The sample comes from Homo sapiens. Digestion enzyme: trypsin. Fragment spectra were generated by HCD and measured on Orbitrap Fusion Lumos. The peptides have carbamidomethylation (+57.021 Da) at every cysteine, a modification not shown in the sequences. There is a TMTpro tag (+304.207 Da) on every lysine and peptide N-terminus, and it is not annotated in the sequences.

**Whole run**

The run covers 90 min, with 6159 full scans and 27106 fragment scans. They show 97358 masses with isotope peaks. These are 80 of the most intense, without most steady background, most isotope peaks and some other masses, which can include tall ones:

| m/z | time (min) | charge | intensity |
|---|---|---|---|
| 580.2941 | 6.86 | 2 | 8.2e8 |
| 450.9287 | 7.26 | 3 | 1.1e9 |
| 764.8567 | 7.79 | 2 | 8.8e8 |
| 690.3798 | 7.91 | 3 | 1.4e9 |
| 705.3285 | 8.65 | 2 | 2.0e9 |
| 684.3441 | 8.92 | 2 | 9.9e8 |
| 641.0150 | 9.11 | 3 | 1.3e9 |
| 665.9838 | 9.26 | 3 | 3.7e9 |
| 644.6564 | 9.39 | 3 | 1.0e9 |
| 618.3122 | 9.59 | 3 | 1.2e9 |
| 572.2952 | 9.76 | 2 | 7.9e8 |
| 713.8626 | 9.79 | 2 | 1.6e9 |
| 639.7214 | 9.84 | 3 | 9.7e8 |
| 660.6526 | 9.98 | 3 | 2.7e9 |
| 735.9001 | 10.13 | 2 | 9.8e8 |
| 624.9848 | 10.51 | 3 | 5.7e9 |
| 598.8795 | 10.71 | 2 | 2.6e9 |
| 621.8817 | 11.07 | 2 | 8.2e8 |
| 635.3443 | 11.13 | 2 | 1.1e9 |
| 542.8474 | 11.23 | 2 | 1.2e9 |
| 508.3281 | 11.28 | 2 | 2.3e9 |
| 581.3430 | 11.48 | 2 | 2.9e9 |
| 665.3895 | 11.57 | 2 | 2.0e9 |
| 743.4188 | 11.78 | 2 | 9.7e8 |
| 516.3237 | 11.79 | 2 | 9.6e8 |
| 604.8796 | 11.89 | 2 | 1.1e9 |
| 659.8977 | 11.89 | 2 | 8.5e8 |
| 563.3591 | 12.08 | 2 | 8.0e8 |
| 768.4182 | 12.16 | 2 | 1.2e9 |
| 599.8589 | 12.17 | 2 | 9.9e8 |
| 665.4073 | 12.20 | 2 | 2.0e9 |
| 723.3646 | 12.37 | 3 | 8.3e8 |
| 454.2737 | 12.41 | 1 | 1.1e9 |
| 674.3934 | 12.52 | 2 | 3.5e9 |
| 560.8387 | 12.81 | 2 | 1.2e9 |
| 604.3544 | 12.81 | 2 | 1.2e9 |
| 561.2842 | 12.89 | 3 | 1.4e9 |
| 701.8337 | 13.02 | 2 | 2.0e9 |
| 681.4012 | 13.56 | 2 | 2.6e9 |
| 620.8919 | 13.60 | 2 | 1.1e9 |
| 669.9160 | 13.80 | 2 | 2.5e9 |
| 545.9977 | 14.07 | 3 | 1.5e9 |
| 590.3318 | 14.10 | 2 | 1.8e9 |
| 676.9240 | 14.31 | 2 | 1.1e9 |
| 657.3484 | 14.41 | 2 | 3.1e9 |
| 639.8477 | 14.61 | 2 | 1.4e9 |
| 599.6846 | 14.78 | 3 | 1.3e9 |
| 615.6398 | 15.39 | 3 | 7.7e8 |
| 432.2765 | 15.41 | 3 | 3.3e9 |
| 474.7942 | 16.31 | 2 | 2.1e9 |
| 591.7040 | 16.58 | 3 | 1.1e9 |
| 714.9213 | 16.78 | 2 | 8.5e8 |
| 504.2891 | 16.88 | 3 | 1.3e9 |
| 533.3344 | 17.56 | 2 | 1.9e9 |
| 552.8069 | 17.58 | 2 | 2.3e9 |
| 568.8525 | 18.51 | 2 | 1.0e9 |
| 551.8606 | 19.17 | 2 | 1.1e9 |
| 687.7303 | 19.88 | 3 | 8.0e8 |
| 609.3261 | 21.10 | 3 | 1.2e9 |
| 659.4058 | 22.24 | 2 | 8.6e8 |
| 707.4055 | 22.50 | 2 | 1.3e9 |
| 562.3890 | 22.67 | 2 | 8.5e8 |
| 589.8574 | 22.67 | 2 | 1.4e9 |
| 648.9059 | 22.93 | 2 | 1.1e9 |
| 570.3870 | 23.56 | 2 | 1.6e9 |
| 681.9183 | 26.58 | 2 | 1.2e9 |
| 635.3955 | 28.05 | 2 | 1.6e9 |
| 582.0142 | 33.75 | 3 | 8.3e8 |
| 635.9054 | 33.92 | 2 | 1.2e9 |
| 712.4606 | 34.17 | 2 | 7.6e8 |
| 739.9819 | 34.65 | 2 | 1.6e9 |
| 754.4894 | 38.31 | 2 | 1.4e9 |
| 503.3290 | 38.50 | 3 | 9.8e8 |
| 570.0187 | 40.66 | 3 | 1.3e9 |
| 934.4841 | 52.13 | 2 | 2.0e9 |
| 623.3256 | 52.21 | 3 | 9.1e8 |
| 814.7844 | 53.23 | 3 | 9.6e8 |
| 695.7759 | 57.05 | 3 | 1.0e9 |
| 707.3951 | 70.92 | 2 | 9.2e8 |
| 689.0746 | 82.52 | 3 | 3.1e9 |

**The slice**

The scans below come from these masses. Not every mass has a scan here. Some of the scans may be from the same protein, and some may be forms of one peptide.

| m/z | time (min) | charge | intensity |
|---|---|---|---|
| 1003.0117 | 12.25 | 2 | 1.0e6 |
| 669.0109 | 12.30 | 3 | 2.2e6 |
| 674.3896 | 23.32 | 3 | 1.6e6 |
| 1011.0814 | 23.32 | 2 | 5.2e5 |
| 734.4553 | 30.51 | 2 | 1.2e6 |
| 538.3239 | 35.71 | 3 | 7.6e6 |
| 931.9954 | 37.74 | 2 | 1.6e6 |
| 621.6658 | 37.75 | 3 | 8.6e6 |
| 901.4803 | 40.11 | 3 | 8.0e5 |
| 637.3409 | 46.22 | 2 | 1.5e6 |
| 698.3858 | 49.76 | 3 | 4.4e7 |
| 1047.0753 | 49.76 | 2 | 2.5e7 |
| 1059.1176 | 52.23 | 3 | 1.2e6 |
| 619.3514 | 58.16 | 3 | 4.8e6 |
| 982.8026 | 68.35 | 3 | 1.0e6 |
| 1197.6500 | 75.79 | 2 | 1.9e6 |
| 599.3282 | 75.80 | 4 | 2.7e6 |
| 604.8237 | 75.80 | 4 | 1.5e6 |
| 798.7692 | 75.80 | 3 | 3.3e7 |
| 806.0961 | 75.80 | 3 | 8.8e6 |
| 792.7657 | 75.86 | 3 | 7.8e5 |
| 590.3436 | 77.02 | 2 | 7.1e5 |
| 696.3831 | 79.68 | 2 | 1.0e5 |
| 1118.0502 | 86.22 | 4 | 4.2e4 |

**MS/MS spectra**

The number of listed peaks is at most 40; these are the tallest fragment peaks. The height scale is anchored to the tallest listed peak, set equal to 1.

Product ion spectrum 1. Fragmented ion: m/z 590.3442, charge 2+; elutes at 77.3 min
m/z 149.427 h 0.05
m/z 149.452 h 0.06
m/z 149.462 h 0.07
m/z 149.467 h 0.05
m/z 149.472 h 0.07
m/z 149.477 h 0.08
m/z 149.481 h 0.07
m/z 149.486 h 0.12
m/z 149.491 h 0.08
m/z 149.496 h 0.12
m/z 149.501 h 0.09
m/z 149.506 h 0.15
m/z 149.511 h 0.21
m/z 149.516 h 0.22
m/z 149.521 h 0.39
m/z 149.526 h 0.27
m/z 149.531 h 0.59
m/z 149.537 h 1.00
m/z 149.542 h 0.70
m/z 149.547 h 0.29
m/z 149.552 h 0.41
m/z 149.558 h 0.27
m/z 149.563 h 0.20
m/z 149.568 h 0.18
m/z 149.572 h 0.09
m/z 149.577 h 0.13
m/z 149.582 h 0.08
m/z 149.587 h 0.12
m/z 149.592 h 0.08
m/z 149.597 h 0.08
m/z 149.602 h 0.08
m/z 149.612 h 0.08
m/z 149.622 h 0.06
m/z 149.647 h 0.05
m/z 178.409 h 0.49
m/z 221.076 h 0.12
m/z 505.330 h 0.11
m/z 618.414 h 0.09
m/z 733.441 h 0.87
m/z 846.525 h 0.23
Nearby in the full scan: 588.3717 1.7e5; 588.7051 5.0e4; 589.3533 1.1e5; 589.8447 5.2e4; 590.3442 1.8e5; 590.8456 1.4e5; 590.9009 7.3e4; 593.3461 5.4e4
Candidate: SLLDIISD
Estimated probability: 98%
Protein: Sec1 family domain-containing protein 1 (SCFD1, Q8WVM8)
Fragment annotation: 221.08 = y2, 505.33 = b2, 618.41 = b3, 733.44 = b4, 846.53 = b5

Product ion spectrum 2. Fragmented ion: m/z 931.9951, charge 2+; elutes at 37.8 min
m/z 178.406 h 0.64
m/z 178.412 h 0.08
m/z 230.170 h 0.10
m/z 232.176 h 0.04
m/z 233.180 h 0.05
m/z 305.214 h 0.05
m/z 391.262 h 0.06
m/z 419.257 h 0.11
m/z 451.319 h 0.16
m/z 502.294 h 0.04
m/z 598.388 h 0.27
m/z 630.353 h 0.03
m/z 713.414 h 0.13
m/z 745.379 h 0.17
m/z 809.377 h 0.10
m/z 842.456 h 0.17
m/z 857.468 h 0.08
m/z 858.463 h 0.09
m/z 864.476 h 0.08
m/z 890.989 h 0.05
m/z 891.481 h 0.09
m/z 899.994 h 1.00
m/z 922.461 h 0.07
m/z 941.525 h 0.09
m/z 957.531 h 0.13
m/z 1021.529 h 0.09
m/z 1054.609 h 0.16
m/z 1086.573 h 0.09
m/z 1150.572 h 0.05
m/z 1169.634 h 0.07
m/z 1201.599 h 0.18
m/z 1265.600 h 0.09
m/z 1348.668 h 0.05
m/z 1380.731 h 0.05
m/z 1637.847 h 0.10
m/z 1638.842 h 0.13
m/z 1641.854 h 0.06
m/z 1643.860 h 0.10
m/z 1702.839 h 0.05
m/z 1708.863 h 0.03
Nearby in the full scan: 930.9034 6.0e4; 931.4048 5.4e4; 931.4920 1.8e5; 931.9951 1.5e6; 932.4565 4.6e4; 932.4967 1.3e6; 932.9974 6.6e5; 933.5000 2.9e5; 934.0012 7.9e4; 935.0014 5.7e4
Candidate: NM(+15.99)QDLVEDFK
Estimated probability: 99%
Protein: Keratin, type II cytoskeletal 5 (KRT5, P13647) (or a close relative)
Fragment annotation: 305.21 = intact tag, 391.26 = a1, 419.26 = b1, 451.32 = y1, 502.29 = b2-CH4SO, 598.39 = y2, 630.35 = b3-CH4SO, 713.41 = y3, 745.38 = b4-CH4SO, 809.38 = b4, 842.46 = y4, 858.46 = b5-CH4SO, 899.99 = prec-CH4SO(2+), 922.46 = b5, 941.53 = y5, 957.53 = b6-CH4SO, 1021.53 = b6, 1054.61 = y6, 1086.57 = b7-CH4SO, 1150.57 = b7, 1169.63 = y7, 1201.60 = b8-CH4SO, 1265.60 = b8, 1348.67 = b9-CH4SO, 1380.73 = y9-CH4SO

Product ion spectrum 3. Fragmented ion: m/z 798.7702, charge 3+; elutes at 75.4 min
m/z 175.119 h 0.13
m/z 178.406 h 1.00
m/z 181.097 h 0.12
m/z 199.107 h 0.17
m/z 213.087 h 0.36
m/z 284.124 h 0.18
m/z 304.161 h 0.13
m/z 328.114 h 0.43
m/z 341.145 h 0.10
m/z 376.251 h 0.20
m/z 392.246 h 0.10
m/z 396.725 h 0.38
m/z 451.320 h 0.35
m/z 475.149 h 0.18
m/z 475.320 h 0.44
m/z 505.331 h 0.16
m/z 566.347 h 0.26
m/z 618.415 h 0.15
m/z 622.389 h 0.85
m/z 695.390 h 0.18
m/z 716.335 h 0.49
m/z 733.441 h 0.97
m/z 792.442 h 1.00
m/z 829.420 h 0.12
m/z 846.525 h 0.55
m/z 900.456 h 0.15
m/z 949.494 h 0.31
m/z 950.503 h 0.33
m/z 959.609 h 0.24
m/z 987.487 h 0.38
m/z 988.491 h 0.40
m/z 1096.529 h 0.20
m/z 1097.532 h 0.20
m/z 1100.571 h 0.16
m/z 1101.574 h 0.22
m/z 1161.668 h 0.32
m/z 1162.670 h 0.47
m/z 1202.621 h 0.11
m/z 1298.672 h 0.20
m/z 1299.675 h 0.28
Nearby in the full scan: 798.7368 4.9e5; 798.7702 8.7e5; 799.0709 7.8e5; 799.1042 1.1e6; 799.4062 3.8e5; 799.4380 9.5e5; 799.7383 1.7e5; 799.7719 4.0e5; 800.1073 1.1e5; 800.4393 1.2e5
Compared with scan 1, the neutral mass is about 1214.61 Da heavier. Shared peaks include scan 1's b2, b3, b4 and b5.
Candidate: SLLDIISDPDAGTPEDK
Estimated probability: 99%
Protein: Sec1 family domain-containing protein 1 (SCFD1, Q8WVM8)
Fragment annotation: 284.12 = int. PDA, 328.11 = int. DPD, 341.15 = int. PDAG, 392.25 = b1, 396.73 = y4(2+), 451.32 = y1, 505.33 = b2, 566.35 = y2, 618.42 = b3, 695.39 = y3, 733.44 = b4, 792.44 = y4, 846.53 = b5, 950.50 = y6, 959.61 = b6, 1161.67 = b8
Probably co-isolated: AVFPDDM(+15.99)PTLSALPWEER/3 at m/z 798.74, with 175.12 = y1, 304.16 = y2, 475.32 = b2, 622.39 = b3, 716.34 = y5, 829.42 = y6, 900.46 = y7, 949.49 = b6, 987.49 = y8, 1096.53 = b7, 1100.57 = y9, 1298.67 = y11

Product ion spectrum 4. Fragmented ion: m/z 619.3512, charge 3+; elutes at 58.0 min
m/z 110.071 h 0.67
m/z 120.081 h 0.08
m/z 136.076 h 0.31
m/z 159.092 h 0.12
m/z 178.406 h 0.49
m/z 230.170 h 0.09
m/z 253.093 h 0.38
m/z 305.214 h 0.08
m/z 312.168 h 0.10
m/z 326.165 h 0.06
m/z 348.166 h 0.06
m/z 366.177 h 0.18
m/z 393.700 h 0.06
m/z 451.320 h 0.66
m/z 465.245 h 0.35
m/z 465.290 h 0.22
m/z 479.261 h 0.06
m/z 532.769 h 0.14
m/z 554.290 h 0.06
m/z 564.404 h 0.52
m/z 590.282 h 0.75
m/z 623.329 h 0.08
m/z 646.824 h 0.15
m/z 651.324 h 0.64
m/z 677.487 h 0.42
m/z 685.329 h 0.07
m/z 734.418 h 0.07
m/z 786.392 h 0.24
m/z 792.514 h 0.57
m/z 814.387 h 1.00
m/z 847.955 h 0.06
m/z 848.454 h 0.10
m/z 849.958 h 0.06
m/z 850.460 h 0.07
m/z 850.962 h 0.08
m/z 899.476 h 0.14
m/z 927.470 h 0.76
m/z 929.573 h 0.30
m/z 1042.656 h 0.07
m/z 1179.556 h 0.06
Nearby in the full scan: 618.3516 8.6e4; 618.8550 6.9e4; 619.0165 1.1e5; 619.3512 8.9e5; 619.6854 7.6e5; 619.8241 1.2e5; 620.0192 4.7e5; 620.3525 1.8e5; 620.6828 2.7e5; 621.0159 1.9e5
Candidate: CWYIHDLLK
Estimated probability: 99%
Protein: Ubiquitin-fold modifier-conjugating enzyme 1 (UFC1, Q9Y3C8)
Fragment annotation: 110.07 = immonium H, 136.08 = immonium Y, 159.09 = immonium W, 253.09 = int. HD, 305.21 = intact tag, 366.18 = int. IHD, 451.32 = y1, 465.25 = b1, 465.29 = y5(2+), 479.26 = int. IHDL, 532.77 = b5(2+), 564.40 = y2, 590.28 = b6(2+), 623.33 = a2, 646.82 = b7(2+), 651.32 = b2, 677.49 = y3, 786.39 = a3, 792.51 = y4, 814.39 = b3, 899.48 = a4, 927.47 = b4, 929.57 = y5, 1042.66 = y6, 1179.56 = b6

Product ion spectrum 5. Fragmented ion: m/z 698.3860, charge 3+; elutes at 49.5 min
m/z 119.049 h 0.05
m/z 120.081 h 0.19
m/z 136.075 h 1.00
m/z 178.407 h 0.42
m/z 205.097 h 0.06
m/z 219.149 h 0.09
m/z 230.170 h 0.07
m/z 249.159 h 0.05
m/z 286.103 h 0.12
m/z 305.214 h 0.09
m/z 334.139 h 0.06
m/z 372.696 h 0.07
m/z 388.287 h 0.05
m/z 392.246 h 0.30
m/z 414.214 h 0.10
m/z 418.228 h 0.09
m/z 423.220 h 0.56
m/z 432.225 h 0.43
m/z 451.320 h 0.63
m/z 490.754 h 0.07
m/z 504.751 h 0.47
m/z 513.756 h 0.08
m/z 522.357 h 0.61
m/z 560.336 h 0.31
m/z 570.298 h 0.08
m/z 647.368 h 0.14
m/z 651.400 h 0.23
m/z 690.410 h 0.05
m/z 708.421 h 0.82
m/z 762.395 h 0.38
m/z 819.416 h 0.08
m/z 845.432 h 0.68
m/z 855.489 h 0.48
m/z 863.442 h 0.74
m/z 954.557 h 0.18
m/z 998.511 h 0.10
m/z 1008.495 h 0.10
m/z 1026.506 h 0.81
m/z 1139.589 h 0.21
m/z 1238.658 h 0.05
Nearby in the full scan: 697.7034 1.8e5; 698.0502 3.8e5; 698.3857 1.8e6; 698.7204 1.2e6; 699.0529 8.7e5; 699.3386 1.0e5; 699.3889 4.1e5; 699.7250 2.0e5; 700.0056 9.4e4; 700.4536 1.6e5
Candidate: SPASDTYIVFGEAK
Estimated probability: 99%
Protein: Nascent polypeptide-associated complex subunit alpha (NACA, Q13765)
Fragment annotation: 120.08 = immonium F, 136.08 = immonium Y, 205.10 = int. FG, 305.21 = intact tag, 334.14 = int. FGE, 392.25 = b1, 451.32 = y1, 522.36 = y2, 560.34 = b3, 647.37 = b4, 651.40 = y3, 690.41 = y4-H2O, 708.42 = y4, 762.40 = b5, 845.43 = b6-H2O, 855.49 = y5, 863.44 = b6, 954.56 = y6, 998.51 = a7, 1008.50 = b7-H2O, 1026.51 = b7, 1139.59 = b8, 1238.66 = b9

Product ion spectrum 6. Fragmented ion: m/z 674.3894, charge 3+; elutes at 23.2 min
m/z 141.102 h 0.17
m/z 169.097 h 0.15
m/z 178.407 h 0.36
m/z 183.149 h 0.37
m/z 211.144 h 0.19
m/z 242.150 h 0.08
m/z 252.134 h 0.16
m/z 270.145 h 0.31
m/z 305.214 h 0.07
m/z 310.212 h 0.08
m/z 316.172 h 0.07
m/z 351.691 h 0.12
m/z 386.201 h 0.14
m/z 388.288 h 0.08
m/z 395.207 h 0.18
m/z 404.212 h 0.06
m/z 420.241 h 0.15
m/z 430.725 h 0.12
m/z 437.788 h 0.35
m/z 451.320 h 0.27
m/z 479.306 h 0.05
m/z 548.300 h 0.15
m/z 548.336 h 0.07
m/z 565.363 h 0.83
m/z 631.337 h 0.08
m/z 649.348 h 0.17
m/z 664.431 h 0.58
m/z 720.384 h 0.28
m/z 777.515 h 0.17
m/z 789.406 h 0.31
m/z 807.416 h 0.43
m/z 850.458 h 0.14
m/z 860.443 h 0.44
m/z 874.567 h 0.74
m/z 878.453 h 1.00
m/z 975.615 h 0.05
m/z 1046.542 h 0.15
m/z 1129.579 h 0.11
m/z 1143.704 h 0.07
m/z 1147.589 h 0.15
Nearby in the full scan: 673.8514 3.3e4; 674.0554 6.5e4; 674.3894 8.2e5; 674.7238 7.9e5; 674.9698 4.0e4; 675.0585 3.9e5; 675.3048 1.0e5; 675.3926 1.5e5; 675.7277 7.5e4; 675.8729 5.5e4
Candidate: DQTASAPATPLVNK
Estimated probability: 99%
Protein: Cordon-bleu protein-like 1 (COBLL1, Q53SF7)
Fragment annotation: 141.10 = int. AP-CO, 169.10 = int. AP, 183.15 = int. PL-CO, 211.14 = int. PL, 252.13 = int. PAT-H2O, 270.15 = int. PAT, 305.21 = intact tag, 310.21 = int. PLV, 420.24 = b1, 437.79 = y5(2+), 451.32 = y1, 479.31 = y6-H2O(2+), 548.30 = b2, 548.34 = y2-NH3, 565.36 = y2, 631.34 = b3-H2O, 649.35 = b3, 664.43 = y3, 720.38 = b4, 777.52 = y4, 789.41 = b5-H2O, 807.42 = b5, 850.46 = a6, 860.44 = b6-H2O, 874.57 = y5, 878.45 = b6, 975.62 = y6, 1046.54 = b8, 1129.58 = b9-H2O, 1143.70 = y8, 1147.59 = b9

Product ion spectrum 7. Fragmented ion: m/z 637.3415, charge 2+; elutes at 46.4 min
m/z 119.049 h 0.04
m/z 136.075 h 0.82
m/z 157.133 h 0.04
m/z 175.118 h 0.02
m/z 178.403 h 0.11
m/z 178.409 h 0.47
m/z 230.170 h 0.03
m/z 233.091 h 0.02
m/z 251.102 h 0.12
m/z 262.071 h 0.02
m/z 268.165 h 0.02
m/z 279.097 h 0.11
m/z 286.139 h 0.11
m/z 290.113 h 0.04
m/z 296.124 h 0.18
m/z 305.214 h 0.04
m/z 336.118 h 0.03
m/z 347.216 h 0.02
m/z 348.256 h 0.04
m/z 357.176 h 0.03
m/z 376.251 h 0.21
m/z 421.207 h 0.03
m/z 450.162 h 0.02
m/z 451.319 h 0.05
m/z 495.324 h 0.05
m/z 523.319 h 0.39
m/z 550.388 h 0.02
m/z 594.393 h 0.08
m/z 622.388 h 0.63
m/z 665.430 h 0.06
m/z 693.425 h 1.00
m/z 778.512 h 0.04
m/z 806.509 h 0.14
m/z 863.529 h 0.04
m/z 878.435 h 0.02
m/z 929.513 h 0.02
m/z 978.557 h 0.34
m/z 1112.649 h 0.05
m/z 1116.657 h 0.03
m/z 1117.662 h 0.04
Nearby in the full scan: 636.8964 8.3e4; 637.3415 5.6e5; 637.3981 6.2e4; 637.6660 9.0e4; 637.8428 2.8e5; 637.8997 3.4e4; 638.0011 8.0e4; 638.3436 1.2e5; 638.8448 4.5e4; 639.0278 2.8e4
Candidate: AFVAIGDYN
Estimated probability: 99%
Protein: Small ribosomal subunit protein uS5 (RPS2, P15880)
Fragment annotation: 136.08 = immonium Y, 279.10 = y2-NH3, 286.14 = int. IGD, 296.12 = y2, 305.21 = intact tag, 336.12 = int. GDY, 348.26 = a1, 357.18 = int. AIGD, 376.25 = b1, 450.16 = y4-H2O, 495.32 = a2, 523.32 = b2, 594.39 = a3, 622.39 = b3, 665.43 = a4, 693.43 = b4, 778.51 = a5, 806.51 = b5, 863.53 = b6, 978.56 = b7

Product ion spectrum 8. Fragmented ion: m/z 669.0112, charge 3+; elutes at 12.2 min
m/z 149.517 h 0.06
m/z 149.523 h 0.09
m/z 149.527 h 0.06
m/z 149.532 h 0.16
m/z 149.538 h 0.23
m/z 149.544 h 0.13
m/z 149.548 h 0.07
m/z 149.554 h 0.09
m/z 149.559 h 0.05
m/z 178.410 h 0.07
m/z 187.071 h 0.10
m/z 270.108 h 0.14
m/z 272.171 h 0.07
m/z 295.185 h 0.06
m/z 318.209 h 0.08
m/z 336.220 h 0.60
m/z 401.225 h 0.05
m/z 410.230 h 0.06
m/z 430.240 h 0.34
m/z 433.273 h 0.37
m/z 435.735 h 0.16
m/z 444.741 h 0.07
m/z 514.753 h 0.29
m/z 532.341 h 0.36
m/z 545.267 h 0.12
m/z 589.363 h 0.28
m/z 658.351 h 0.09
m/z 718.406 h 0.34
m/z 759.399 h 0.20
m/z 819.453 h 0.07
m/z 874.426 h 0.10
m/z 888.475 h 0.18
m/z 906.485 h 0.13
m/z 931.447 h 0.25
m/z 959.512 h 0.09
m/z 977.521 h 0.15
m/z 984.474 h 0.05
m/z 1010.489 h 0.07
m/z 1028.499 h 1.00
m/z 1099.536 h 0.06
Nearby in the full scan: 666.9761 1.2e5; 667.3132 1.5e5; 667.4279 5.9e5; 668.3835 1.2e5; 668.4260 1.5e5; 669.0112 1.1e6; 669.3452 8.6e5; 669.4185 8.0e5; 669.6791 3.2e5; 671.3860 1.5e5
Candidate: QVGETSAPGDTLDGTPR
Estimated probability: 99%
Protein: Rho guanine nucleotide exchange factor 12 (ARHGEF12, Q9NZN5)
Fragment annotation: 187.07 = int. GE, 270.11 = int. PGD, 272.17 = y2, 430.24 = y4, 433.27 = b1, 514.75 = y10(2+), 532.34 = b2, 545.27 = y5, 589.36 = b3, 658.35 = y6, 718.41 = b4, 759.40 = y7, 819.45 = b5, 874.43 = y8, 888.48 = b6-H2O, 906.49 = b6, 931.45 = y9, 959.51 = b7-H2O, 977.52 = b7, 1010.49 = y10-H2O, 1028.50 = y10, 1099.54 = y11

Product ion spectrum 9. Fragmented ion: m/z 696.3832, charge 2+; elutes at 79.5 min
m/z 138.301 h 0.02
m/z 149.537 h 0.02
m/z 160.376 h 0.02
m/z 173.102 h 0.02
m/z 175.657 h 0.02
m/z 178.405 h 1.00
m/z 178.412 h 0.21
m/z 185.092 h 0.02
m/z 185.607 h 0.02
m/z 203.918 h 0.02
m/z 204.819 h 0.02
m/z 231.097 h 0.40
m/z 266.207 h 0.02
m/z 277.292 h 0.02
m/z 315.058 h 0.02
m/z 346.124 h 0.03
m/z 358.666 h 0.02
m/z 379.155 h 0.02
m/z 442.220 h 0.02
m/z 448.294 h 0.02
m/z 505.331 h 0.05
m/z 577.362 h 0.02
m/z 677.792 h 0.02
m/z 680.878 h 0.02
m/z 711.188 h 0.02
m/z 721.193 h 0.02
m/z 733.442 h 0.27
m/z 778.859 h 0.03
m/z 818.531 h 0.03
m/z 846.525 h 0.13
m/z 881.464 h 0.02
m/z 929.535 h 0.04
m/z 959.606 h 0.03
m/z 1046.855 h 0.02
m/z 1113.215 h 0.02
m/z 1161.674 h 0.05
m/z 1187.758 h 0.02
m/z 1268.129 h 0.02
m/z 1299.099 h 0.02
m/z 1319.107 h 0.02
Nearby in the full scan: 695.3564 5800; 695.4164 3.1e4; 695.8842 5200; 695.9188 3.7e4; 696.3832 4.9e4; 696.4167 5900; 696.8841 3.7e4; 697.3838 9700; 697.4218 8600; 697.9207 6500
Against scan 1, the neutral mass is about 212.08 Da heavier. Recurring here: scan 1's b2, b4 and b5.
Candidate: SLLDIISDPD
Estimated probability: 99%
Protein: Sec1 family domain-containing protein 1 (SCFD1, Q8WVM8)
Fragment annotation: 231.10 = y2, 346.12 = y3, 505.33 = b2, 733.44 = b4, 818.53 = a5, 846.53 = b5, 959.61 = b6, 1161.67 = b8

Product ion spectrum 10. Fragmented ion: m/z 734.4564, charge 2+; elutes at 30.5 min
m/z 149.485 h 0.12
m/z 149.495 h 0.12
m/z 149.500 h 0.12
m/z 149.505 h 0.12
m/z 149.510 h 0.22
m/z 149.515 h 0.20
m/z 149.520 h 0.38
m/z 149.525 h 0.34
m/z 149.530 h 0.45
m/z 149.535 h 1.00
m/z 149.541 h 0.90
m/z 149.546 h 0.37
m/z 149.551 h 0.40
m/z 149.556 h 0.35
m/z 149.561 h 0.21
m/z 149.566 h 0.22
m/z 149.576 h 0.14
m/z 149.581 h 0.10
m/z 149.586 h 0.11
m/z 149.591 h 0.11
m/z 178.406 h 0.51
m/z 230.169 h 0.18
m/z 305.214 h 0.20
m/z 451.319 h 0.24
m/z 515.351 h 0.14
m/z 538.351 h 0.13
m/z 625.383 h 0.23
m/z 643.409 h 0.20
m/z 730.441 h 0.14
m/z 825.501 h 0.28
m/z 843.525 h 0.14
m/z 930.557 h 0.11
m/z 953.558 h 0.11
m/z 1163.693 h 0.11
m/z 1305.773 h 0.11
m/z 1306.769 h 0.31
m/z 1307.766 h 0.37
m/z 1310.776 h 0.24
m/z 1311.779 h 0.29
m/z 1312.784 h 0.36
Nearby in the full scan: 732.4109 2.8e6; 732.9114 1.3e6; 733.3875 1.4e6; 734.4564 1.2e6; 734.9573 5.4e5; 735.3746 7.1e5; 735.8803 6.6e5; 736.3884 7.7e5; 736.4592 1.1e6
Candidate: PLQSLSSK
Estimated probability: 99%
Protein: Ankyrin repeat domain-containing protein 50 (ANKRD50, Q9ULJ7)
Fragment annotation: 305.21 = intact tag, 451.32 = y1, 515.35 = b2, 538.35 = y2, 625.38 = y3, 643.41 = b3, 730.44 = b4, 825.50 = y5, 843.53 = b5, 930.56 = b6, 953.56 = y6

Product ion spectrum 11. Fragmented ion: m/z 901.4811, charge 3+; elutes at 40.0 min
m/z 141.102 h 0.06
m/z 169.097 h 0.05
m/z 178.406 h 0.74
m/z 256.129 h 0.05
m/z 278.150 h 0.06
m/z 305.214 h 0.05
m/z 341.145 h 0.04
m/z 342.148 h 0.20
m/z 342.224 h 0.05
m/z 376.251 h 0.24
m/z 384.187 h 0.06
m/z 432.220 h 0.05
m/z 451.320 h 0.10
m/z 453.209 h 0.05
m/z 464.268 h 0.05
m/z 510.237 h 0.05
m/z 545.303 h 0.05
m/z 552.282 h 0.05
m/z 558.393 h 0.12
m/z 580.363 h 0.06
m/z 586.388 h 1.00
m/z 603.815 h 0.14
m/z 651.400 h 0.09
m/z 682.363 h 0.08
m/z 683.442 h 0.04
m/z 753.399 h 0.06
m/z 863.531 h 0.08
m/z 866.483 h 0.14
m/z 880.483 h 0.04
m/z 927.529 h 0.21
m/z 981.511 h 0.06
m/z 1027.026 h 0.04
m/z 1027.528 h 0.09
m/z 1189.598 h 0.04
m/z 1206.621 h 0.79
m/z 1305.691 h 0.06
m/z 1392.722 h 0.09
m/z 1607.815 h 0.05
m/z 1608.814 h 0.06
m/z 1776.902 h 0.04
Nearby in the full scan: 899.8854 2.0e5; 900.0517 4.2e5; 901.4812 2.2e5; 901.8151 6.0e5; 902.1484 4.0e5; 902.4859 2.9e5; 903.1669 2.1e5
Candidate: APLPPM(+15.99)PASQSVPQDLAHIQER
Estimated probability: 98%
Protein: Cordon-bleu protein-like 1 (COBLL1, Q53SF7)
Fragment annotation: 141.10 = int. PA-CO, 169.10 = int. PA, 256.13 = int. PAS, 305.21 = intact tag, 341.15 = int. PQD, 342.15 = int. PPM(+15.99), 376.25 = b1, 384.19 = int. PASQ, 432.22 = y3, 510.24 = int. PPM(+15.99)PA, 545.30 = y4, 552.28 = int. PLPPM(+15.99), 558.39 = a3, 586.39 = b3, 603.82 = y10(2+), 682.36 = y5, 683.44 = b4, 753.40 = y6, 863.53 = b6-CH4SO, 866.48 = y7, 927.53 = b6, 981.51 = y8, 1189.60 = y10-NH3, 1206.62 = y10, 1305.69 = y11, 1392.72 = y12, 1607.82 = y14, 1608.81 = y14 iso1

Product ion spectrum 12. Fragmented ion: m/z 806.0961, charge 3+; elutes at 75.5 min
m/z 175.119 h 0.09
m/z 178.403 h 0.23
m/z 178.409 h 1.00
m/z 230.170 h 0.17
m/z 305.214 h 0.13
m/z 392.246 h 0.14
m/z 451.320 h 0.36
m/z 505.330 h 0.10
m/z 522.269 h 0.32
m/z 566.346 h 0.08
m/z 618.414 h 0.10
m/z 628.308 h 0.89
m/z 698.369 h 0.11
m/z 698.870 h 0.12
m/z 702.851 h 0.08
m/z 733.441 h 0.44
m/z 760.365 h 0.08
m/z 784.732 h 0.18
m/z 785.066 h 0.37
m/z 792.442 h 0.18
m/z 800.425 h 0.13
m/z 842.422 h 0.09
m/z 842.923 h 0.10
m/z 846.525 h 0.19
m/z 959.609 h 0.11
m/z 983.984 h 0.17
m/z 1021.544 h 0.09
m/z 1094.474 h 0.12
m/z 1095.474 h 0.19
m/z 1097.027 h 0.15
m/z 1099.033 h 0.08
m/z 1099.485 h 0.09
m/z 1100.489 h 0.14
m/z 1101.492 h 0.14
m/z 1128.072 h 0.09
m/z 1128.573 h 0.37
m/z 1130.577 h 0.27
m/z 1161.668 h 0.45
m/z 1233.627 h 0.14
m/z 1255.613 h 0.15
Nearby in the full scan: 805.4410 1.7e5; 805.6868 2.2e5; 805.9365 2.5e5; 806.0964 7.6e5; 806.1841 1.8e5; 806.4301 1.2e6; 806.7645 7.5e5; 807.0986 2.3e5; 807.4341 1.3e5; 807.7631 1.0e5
Compared with scan 3, the neutral mass is about 21.98 Da heavier. The peaks in common include scan 3's b3, b4, b5, b6, b8, y1, y2 and y4.
Candidate: SLLDIISDPDAGTPEDK with a sodium ion in place of a proton (+21.982 Da) (unlocalised)
Estimated probability: 90%
Protein: Sec1 family domain-containing protein 1 (SCFD1, Q8WVM8)
Fragment annotation: 305.21 = intact tag, 392.25 = b1, 451.32 = y1, 505.33 = b2, 566.35 = y2, 618.41 = b3, 628.31 = y9(2+), 733.44 = b4, 792.44 = y4, 800.43 = prec-NH3(3+), 842.42 = y13(2+), 842.92 = y13(2+) iso1, 846.53 = b5, 959.61 = b6, 1021.54 = y7, 1161.67 = b8, 1255.61 = y9

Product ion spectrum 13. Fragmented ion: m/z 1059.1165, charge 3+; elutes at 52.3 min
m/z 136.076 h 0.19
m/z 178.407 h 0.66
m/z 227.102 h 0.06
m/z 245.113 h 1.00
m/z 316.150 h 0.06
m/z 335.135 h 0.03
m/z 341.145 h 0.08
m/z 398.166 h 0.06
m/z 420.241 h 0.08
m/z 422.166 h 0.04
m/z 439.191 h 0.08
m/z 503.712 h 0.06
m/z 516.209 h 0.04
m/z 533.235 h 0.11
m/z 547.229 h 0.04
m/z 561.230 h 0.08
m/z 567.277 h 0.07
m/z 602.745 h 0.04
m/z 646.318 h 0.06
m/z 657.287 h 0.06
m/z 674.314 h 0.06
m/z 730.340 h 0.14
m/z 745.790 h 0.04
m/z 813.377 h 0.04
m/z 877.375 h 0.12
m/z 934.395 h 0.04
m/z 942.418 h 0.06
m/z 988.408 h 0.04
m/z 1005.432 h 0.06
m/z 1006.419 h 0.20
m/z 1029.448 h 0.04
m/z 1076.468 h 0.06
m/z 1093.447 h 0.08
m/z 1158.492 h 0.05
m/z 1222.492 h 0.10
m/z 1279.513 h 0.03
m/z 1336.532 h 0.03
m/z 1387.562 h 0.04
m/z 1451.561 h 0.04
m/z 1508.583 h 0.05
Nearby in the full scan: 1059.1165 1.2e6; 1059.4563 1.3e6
Candidate: DM(+15.99)YM(+15.99)ESEGGDGYLAPENGYLMEAAPE
Estimated probability: 99%
Protein: U1 small nuclear ribonucleoprotein 70 kDa (SNRNP70, P08621)
Fragment annotation: 136.08 = immonium Y, 227.10 = y2-H2O, 245.11 = y2, 316.15 = y3, 335.14 = int. NGY, 341.15 = int. PEN, 398.17 = int. PENG, 420.24 = b1, 561.23 = int. PENGY, 567.28 = b2, 674.31 = int. PENGYL, 730.34 = b3, 813.38 = b4-CH4SO, 877.38 = b4, 942.42 = b5-CH4SO, 988.41 = b5-H2O, 1006.42 = b5, 1029.45 = b6-CH4SO, 1076.47 = y10-H2O, 1093.45 = b6, 1158.49 = b7-CH4SO, 1222.49 = b7, 1279.51 = b8, 1336.53 = b9, 1387.56 = b10-CH4SO, 1451.56 = b10, 1508.58 = b11

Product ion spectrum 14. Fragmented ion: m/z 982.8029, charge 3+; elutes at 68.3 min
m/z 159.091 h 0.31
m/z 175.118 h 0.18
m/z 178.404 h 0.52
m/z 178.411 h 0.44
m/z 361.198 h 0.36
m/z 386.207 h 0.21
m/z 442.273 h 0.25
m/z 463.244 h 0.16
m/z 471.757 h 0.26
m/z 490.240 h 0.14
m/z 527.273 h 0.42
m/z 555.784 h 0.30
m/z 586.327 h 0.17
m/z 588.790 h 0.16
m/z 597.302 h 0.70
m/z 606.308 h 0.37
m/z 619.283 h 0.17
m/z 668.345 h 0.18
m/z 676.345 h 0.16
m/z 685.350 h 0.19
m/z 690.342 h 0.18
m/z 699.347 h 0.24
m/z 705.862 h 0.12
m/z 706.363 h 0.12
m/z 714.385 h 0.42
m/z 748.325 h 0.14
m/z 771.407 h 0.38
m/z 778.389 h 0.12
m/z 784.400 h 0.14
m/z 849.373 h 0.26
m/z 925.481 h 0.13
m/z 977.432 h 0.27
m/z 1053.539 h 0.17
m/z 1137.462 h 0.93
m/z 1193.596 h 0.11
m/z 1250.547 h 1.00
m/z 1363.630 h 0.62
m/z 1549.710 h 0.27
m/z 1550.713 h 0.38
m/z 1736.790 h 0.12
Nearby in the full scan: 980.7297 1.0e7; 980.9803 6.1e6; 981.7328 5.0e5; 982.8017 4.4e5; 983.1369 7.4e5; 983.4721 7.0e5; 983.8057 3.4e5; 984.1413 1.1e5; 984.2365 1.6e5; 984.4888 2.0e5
Candidate: HGSQGPGQGTWWLLCQTEEEWR
Estimated probability: 99%
Protein: Chromatin remodeling regulator CECR2 (CECR2, Q9BXF3)
Fragment annotation: 159.09 = immonium W, 175.12 = y1, 361.20 = y2, 386.21 = b5(2+), 442.27 = b1, 463.24 = b7(2+), 490.24 = y3, 527.27 = b8(2+), 555.78 = b9(2+), 586.33 = b3, 597.30 = b10-H2O(2+), 606.31 = b10(2+), 619.28 = y4, 690.34 = b11-H2O(2+), 699.35 = b11(2+), 714.39 = b4, 748.33 = y5, 771.41 = b5, 849.37 = y6, 925.48 = b7, 977.43 = y7, 1053.54 = b8, 1137.46 = y8, 1193.60 = b10-H2O, 1250.55 = y9, 1363.63 = y10, 1549.71 = y11, 1550.71 = y11 iso1

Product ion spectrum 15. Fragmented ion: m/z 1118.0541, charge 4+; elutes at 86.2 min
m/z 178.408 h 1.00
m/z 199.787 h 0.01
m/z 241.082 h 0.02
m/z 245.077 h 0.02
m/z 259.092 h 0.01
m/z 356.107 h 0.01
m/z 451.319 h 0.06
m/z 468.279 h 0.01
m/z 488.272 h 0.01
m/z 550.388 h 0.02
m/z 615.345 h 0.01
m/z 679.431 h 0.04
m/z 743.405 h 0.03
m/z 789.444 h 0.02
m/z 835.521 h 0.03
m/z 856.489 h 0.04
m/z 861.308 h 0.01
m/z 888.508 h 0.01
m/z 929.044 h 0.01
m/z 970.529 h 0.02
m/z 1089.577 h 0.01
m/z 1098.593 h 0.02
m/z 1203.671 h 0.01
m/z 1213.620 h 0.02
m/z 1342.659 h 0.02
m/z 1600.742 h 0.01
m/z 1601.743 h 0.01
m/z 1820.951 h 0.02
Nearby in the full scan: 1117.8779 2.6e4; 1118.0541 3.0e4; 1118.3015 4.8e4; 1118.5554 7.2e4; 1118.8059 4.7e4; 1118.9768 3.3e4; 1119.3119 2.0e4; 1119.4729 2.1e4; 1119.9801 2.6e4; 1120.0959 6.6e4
Candidate: VQGEAVSNIQENTQTPTVQEESEEEEVDETGVEVK
Estimated probability: 60%
Protein: Nascent polypeptide-associated complex subunit alpha (NACA, Q13765), if the peptide is right
Fragment annotation: 451.32 = y1, 550.39 = y2, 679.43 = y3, 789.44 = b5, 835.52 = y5, 888.51 = b6, 1089.58 = b8

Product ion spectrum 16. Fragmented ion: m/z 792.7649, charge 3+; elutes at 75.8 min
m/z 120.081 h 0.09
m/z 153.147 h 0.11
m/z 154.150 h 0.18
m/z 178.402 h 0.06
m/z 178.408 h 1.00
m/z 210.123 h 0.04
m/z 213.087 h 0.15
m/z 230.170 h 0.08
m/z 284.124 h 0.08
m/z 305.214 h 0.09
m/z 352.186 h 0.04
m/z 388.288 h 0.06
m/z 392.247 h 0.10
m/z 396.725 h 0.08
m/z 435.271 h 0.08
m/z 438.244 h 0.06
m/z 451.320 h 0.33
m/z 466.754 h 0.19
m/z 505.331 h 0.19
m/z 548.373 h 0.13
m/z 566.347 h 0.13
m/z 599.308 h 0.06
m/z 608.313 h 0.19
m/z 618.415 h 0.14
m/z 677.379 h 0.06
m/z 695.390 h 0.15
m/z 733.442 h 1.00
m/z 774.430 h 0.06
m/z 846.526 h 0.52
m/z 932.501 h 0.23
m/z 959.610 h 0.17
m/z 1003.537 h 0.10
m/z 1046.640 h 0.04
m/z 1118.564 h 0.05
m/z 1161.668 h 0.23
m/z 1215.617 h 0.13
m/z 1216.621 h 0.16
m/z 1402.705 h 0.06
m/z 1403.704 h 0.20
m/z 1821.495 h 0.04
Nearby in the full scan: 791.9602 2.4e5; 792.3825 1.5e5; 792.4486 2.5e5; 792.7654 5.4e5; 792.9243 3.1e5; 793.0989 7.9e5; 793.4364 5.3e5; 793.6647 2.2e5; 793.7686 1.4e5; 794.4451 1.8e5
Against scan 3, this peptide measures about 18.02 Da lighter. The peaks in common include that scan's b4, b5, b6, b8, y1, y2, y3 and y4(2+). Moved by the same mass: that scan's y6 to 932.50.
Candidate: SLLDIISDPDAGT(-18.01)PEDK
Estimated probability: 85%
Protein: Sec1 family domain-containing protein 1 (SCFD1, Q8WVM8)
Fragment annotation: 213.09 = int. DP, 284.12 = int. PDA, 305.21 = intact tag, 392.25 = b1, 396.73 = y4(2+), 438.24 = y5(2+), 451.32 = y1, 466.75 = y6(2+), 505.33 = b2, 566.35 = y2, 599.31 = y9-H2O(2+), 608.31 = y9(2+), 618.42 = b3, 677.38 = y3-H2O, 695.39 = y3, 733.44 = b4, 774.43 = y4-H2O, 846.53 = b5, 932.50 = y6, 959.61 = b6, 1003.54 = y7, 1046.64 = b7, 1118.56 = y8, 1161.67 = b8, 1215.62 = y9, 1216.62 = y9 iso1

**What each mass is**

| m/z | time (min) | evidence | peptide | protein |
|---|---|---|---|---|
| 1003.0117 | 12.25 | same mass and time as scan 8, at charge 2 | QVGETSAPGDTLDGTPR | ARHGEF12 |
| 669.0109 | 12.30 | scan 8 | QVGETSAPGDTLDGTPR | ARHGEF12 |
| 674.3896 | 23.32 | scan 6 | DQTASAPATPLVNK | COBLL1 |
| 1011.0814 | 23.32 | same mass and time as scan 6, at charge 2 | DQTASAPATPLVNK | COBLL1 |
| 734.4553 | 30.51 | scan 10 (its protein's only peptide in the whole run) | PLQSLSSK | ANKRD50 (rests on one peptide) |
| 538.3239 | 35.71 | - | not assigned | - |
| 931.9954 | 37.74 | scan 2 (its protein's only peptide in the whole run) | NM(+15.99)QDLVEDFK | KRT5 (or a close relative) (rests on one peptide) |
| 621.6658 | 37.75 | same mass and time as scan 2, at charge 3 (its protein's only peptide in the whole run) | NM(+15.99)QDLVEDFK | KRT5 (or a close relative) (rests on one peptide) |
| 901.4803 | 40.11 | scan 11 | APLPPM(+15.99)PASQSVPQDLAHIQER | COBLL1 |
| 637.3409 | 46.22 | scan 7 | AFVAIGDYN | RPS2 |
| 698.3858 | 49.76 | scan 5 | SPASDTYIVFGEAK | NACA |
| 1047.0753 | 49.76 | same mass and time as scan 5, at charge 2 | SPASDTYIVFGEAK | NACA |
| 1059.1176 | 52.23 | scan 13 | DM(+15.99)YM(+15.99)ESEGGDGYLAPENGYLMEAAPE | SNRNP70 |
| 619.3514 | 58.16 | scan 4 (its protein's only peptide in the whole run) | CWYIHDLLK | UFC1 (rests on one peptide) |
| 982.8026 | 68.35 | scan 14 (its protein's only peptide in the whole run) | HGSQGPGQGTWWLLCQTEEEWR | CECR2 (rests on one peptide) |
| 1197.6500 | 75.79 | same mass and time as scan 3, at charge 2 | SLLDIISDPDAGTPEDK | SCFD1 |
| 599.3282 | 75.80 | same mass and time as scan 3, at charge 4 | SLLDIISDPDAGTPEDK | SCFD1 |
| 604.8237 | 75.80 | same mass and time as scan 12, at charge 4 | SLLDIISDPDAGTPEDK with a sodium ion in place of a proton (+21.982 Da); the site is not settled | SCFD1 |
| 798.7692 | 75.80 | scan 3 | SLLDIISDPDAGTPEDK | SCFD1 |
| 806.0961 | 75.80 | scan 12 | SLLDIISDPDAGTPEDK with a sodium ion in place of a proton (+21.982 Da); the site is not settled | SCFD1 |
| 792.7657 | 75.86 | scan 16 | SLLDIISDPDAGT(-18.01)PEDK | SCFD1 |
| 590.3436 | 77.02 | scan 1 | SLLDIISD | SCFD1 |
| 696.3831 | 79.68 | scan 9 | SLLDIISDPD | SCFD1 |
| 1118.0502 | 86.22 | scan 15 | VQGEAVSNIQENTQTPTVQEESEEEEVDETGVEVK (uncertain) | NACA, if the peptide is right |

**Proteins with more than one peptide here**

- Scans 1, 3, 9, 12 and 16: 3 peptides of Sec1 family domain-containing protein 1 (SCFD1, Q8WVM8). These scans cover residues 437-453 of its 642 residues.
- Scans 6 and 11: 2 peptides of Cordon-bleu protein-like 1 (COBLL1, Q53SF7). These scans cover residues 252-265 and 295-316 of its 1128 residues.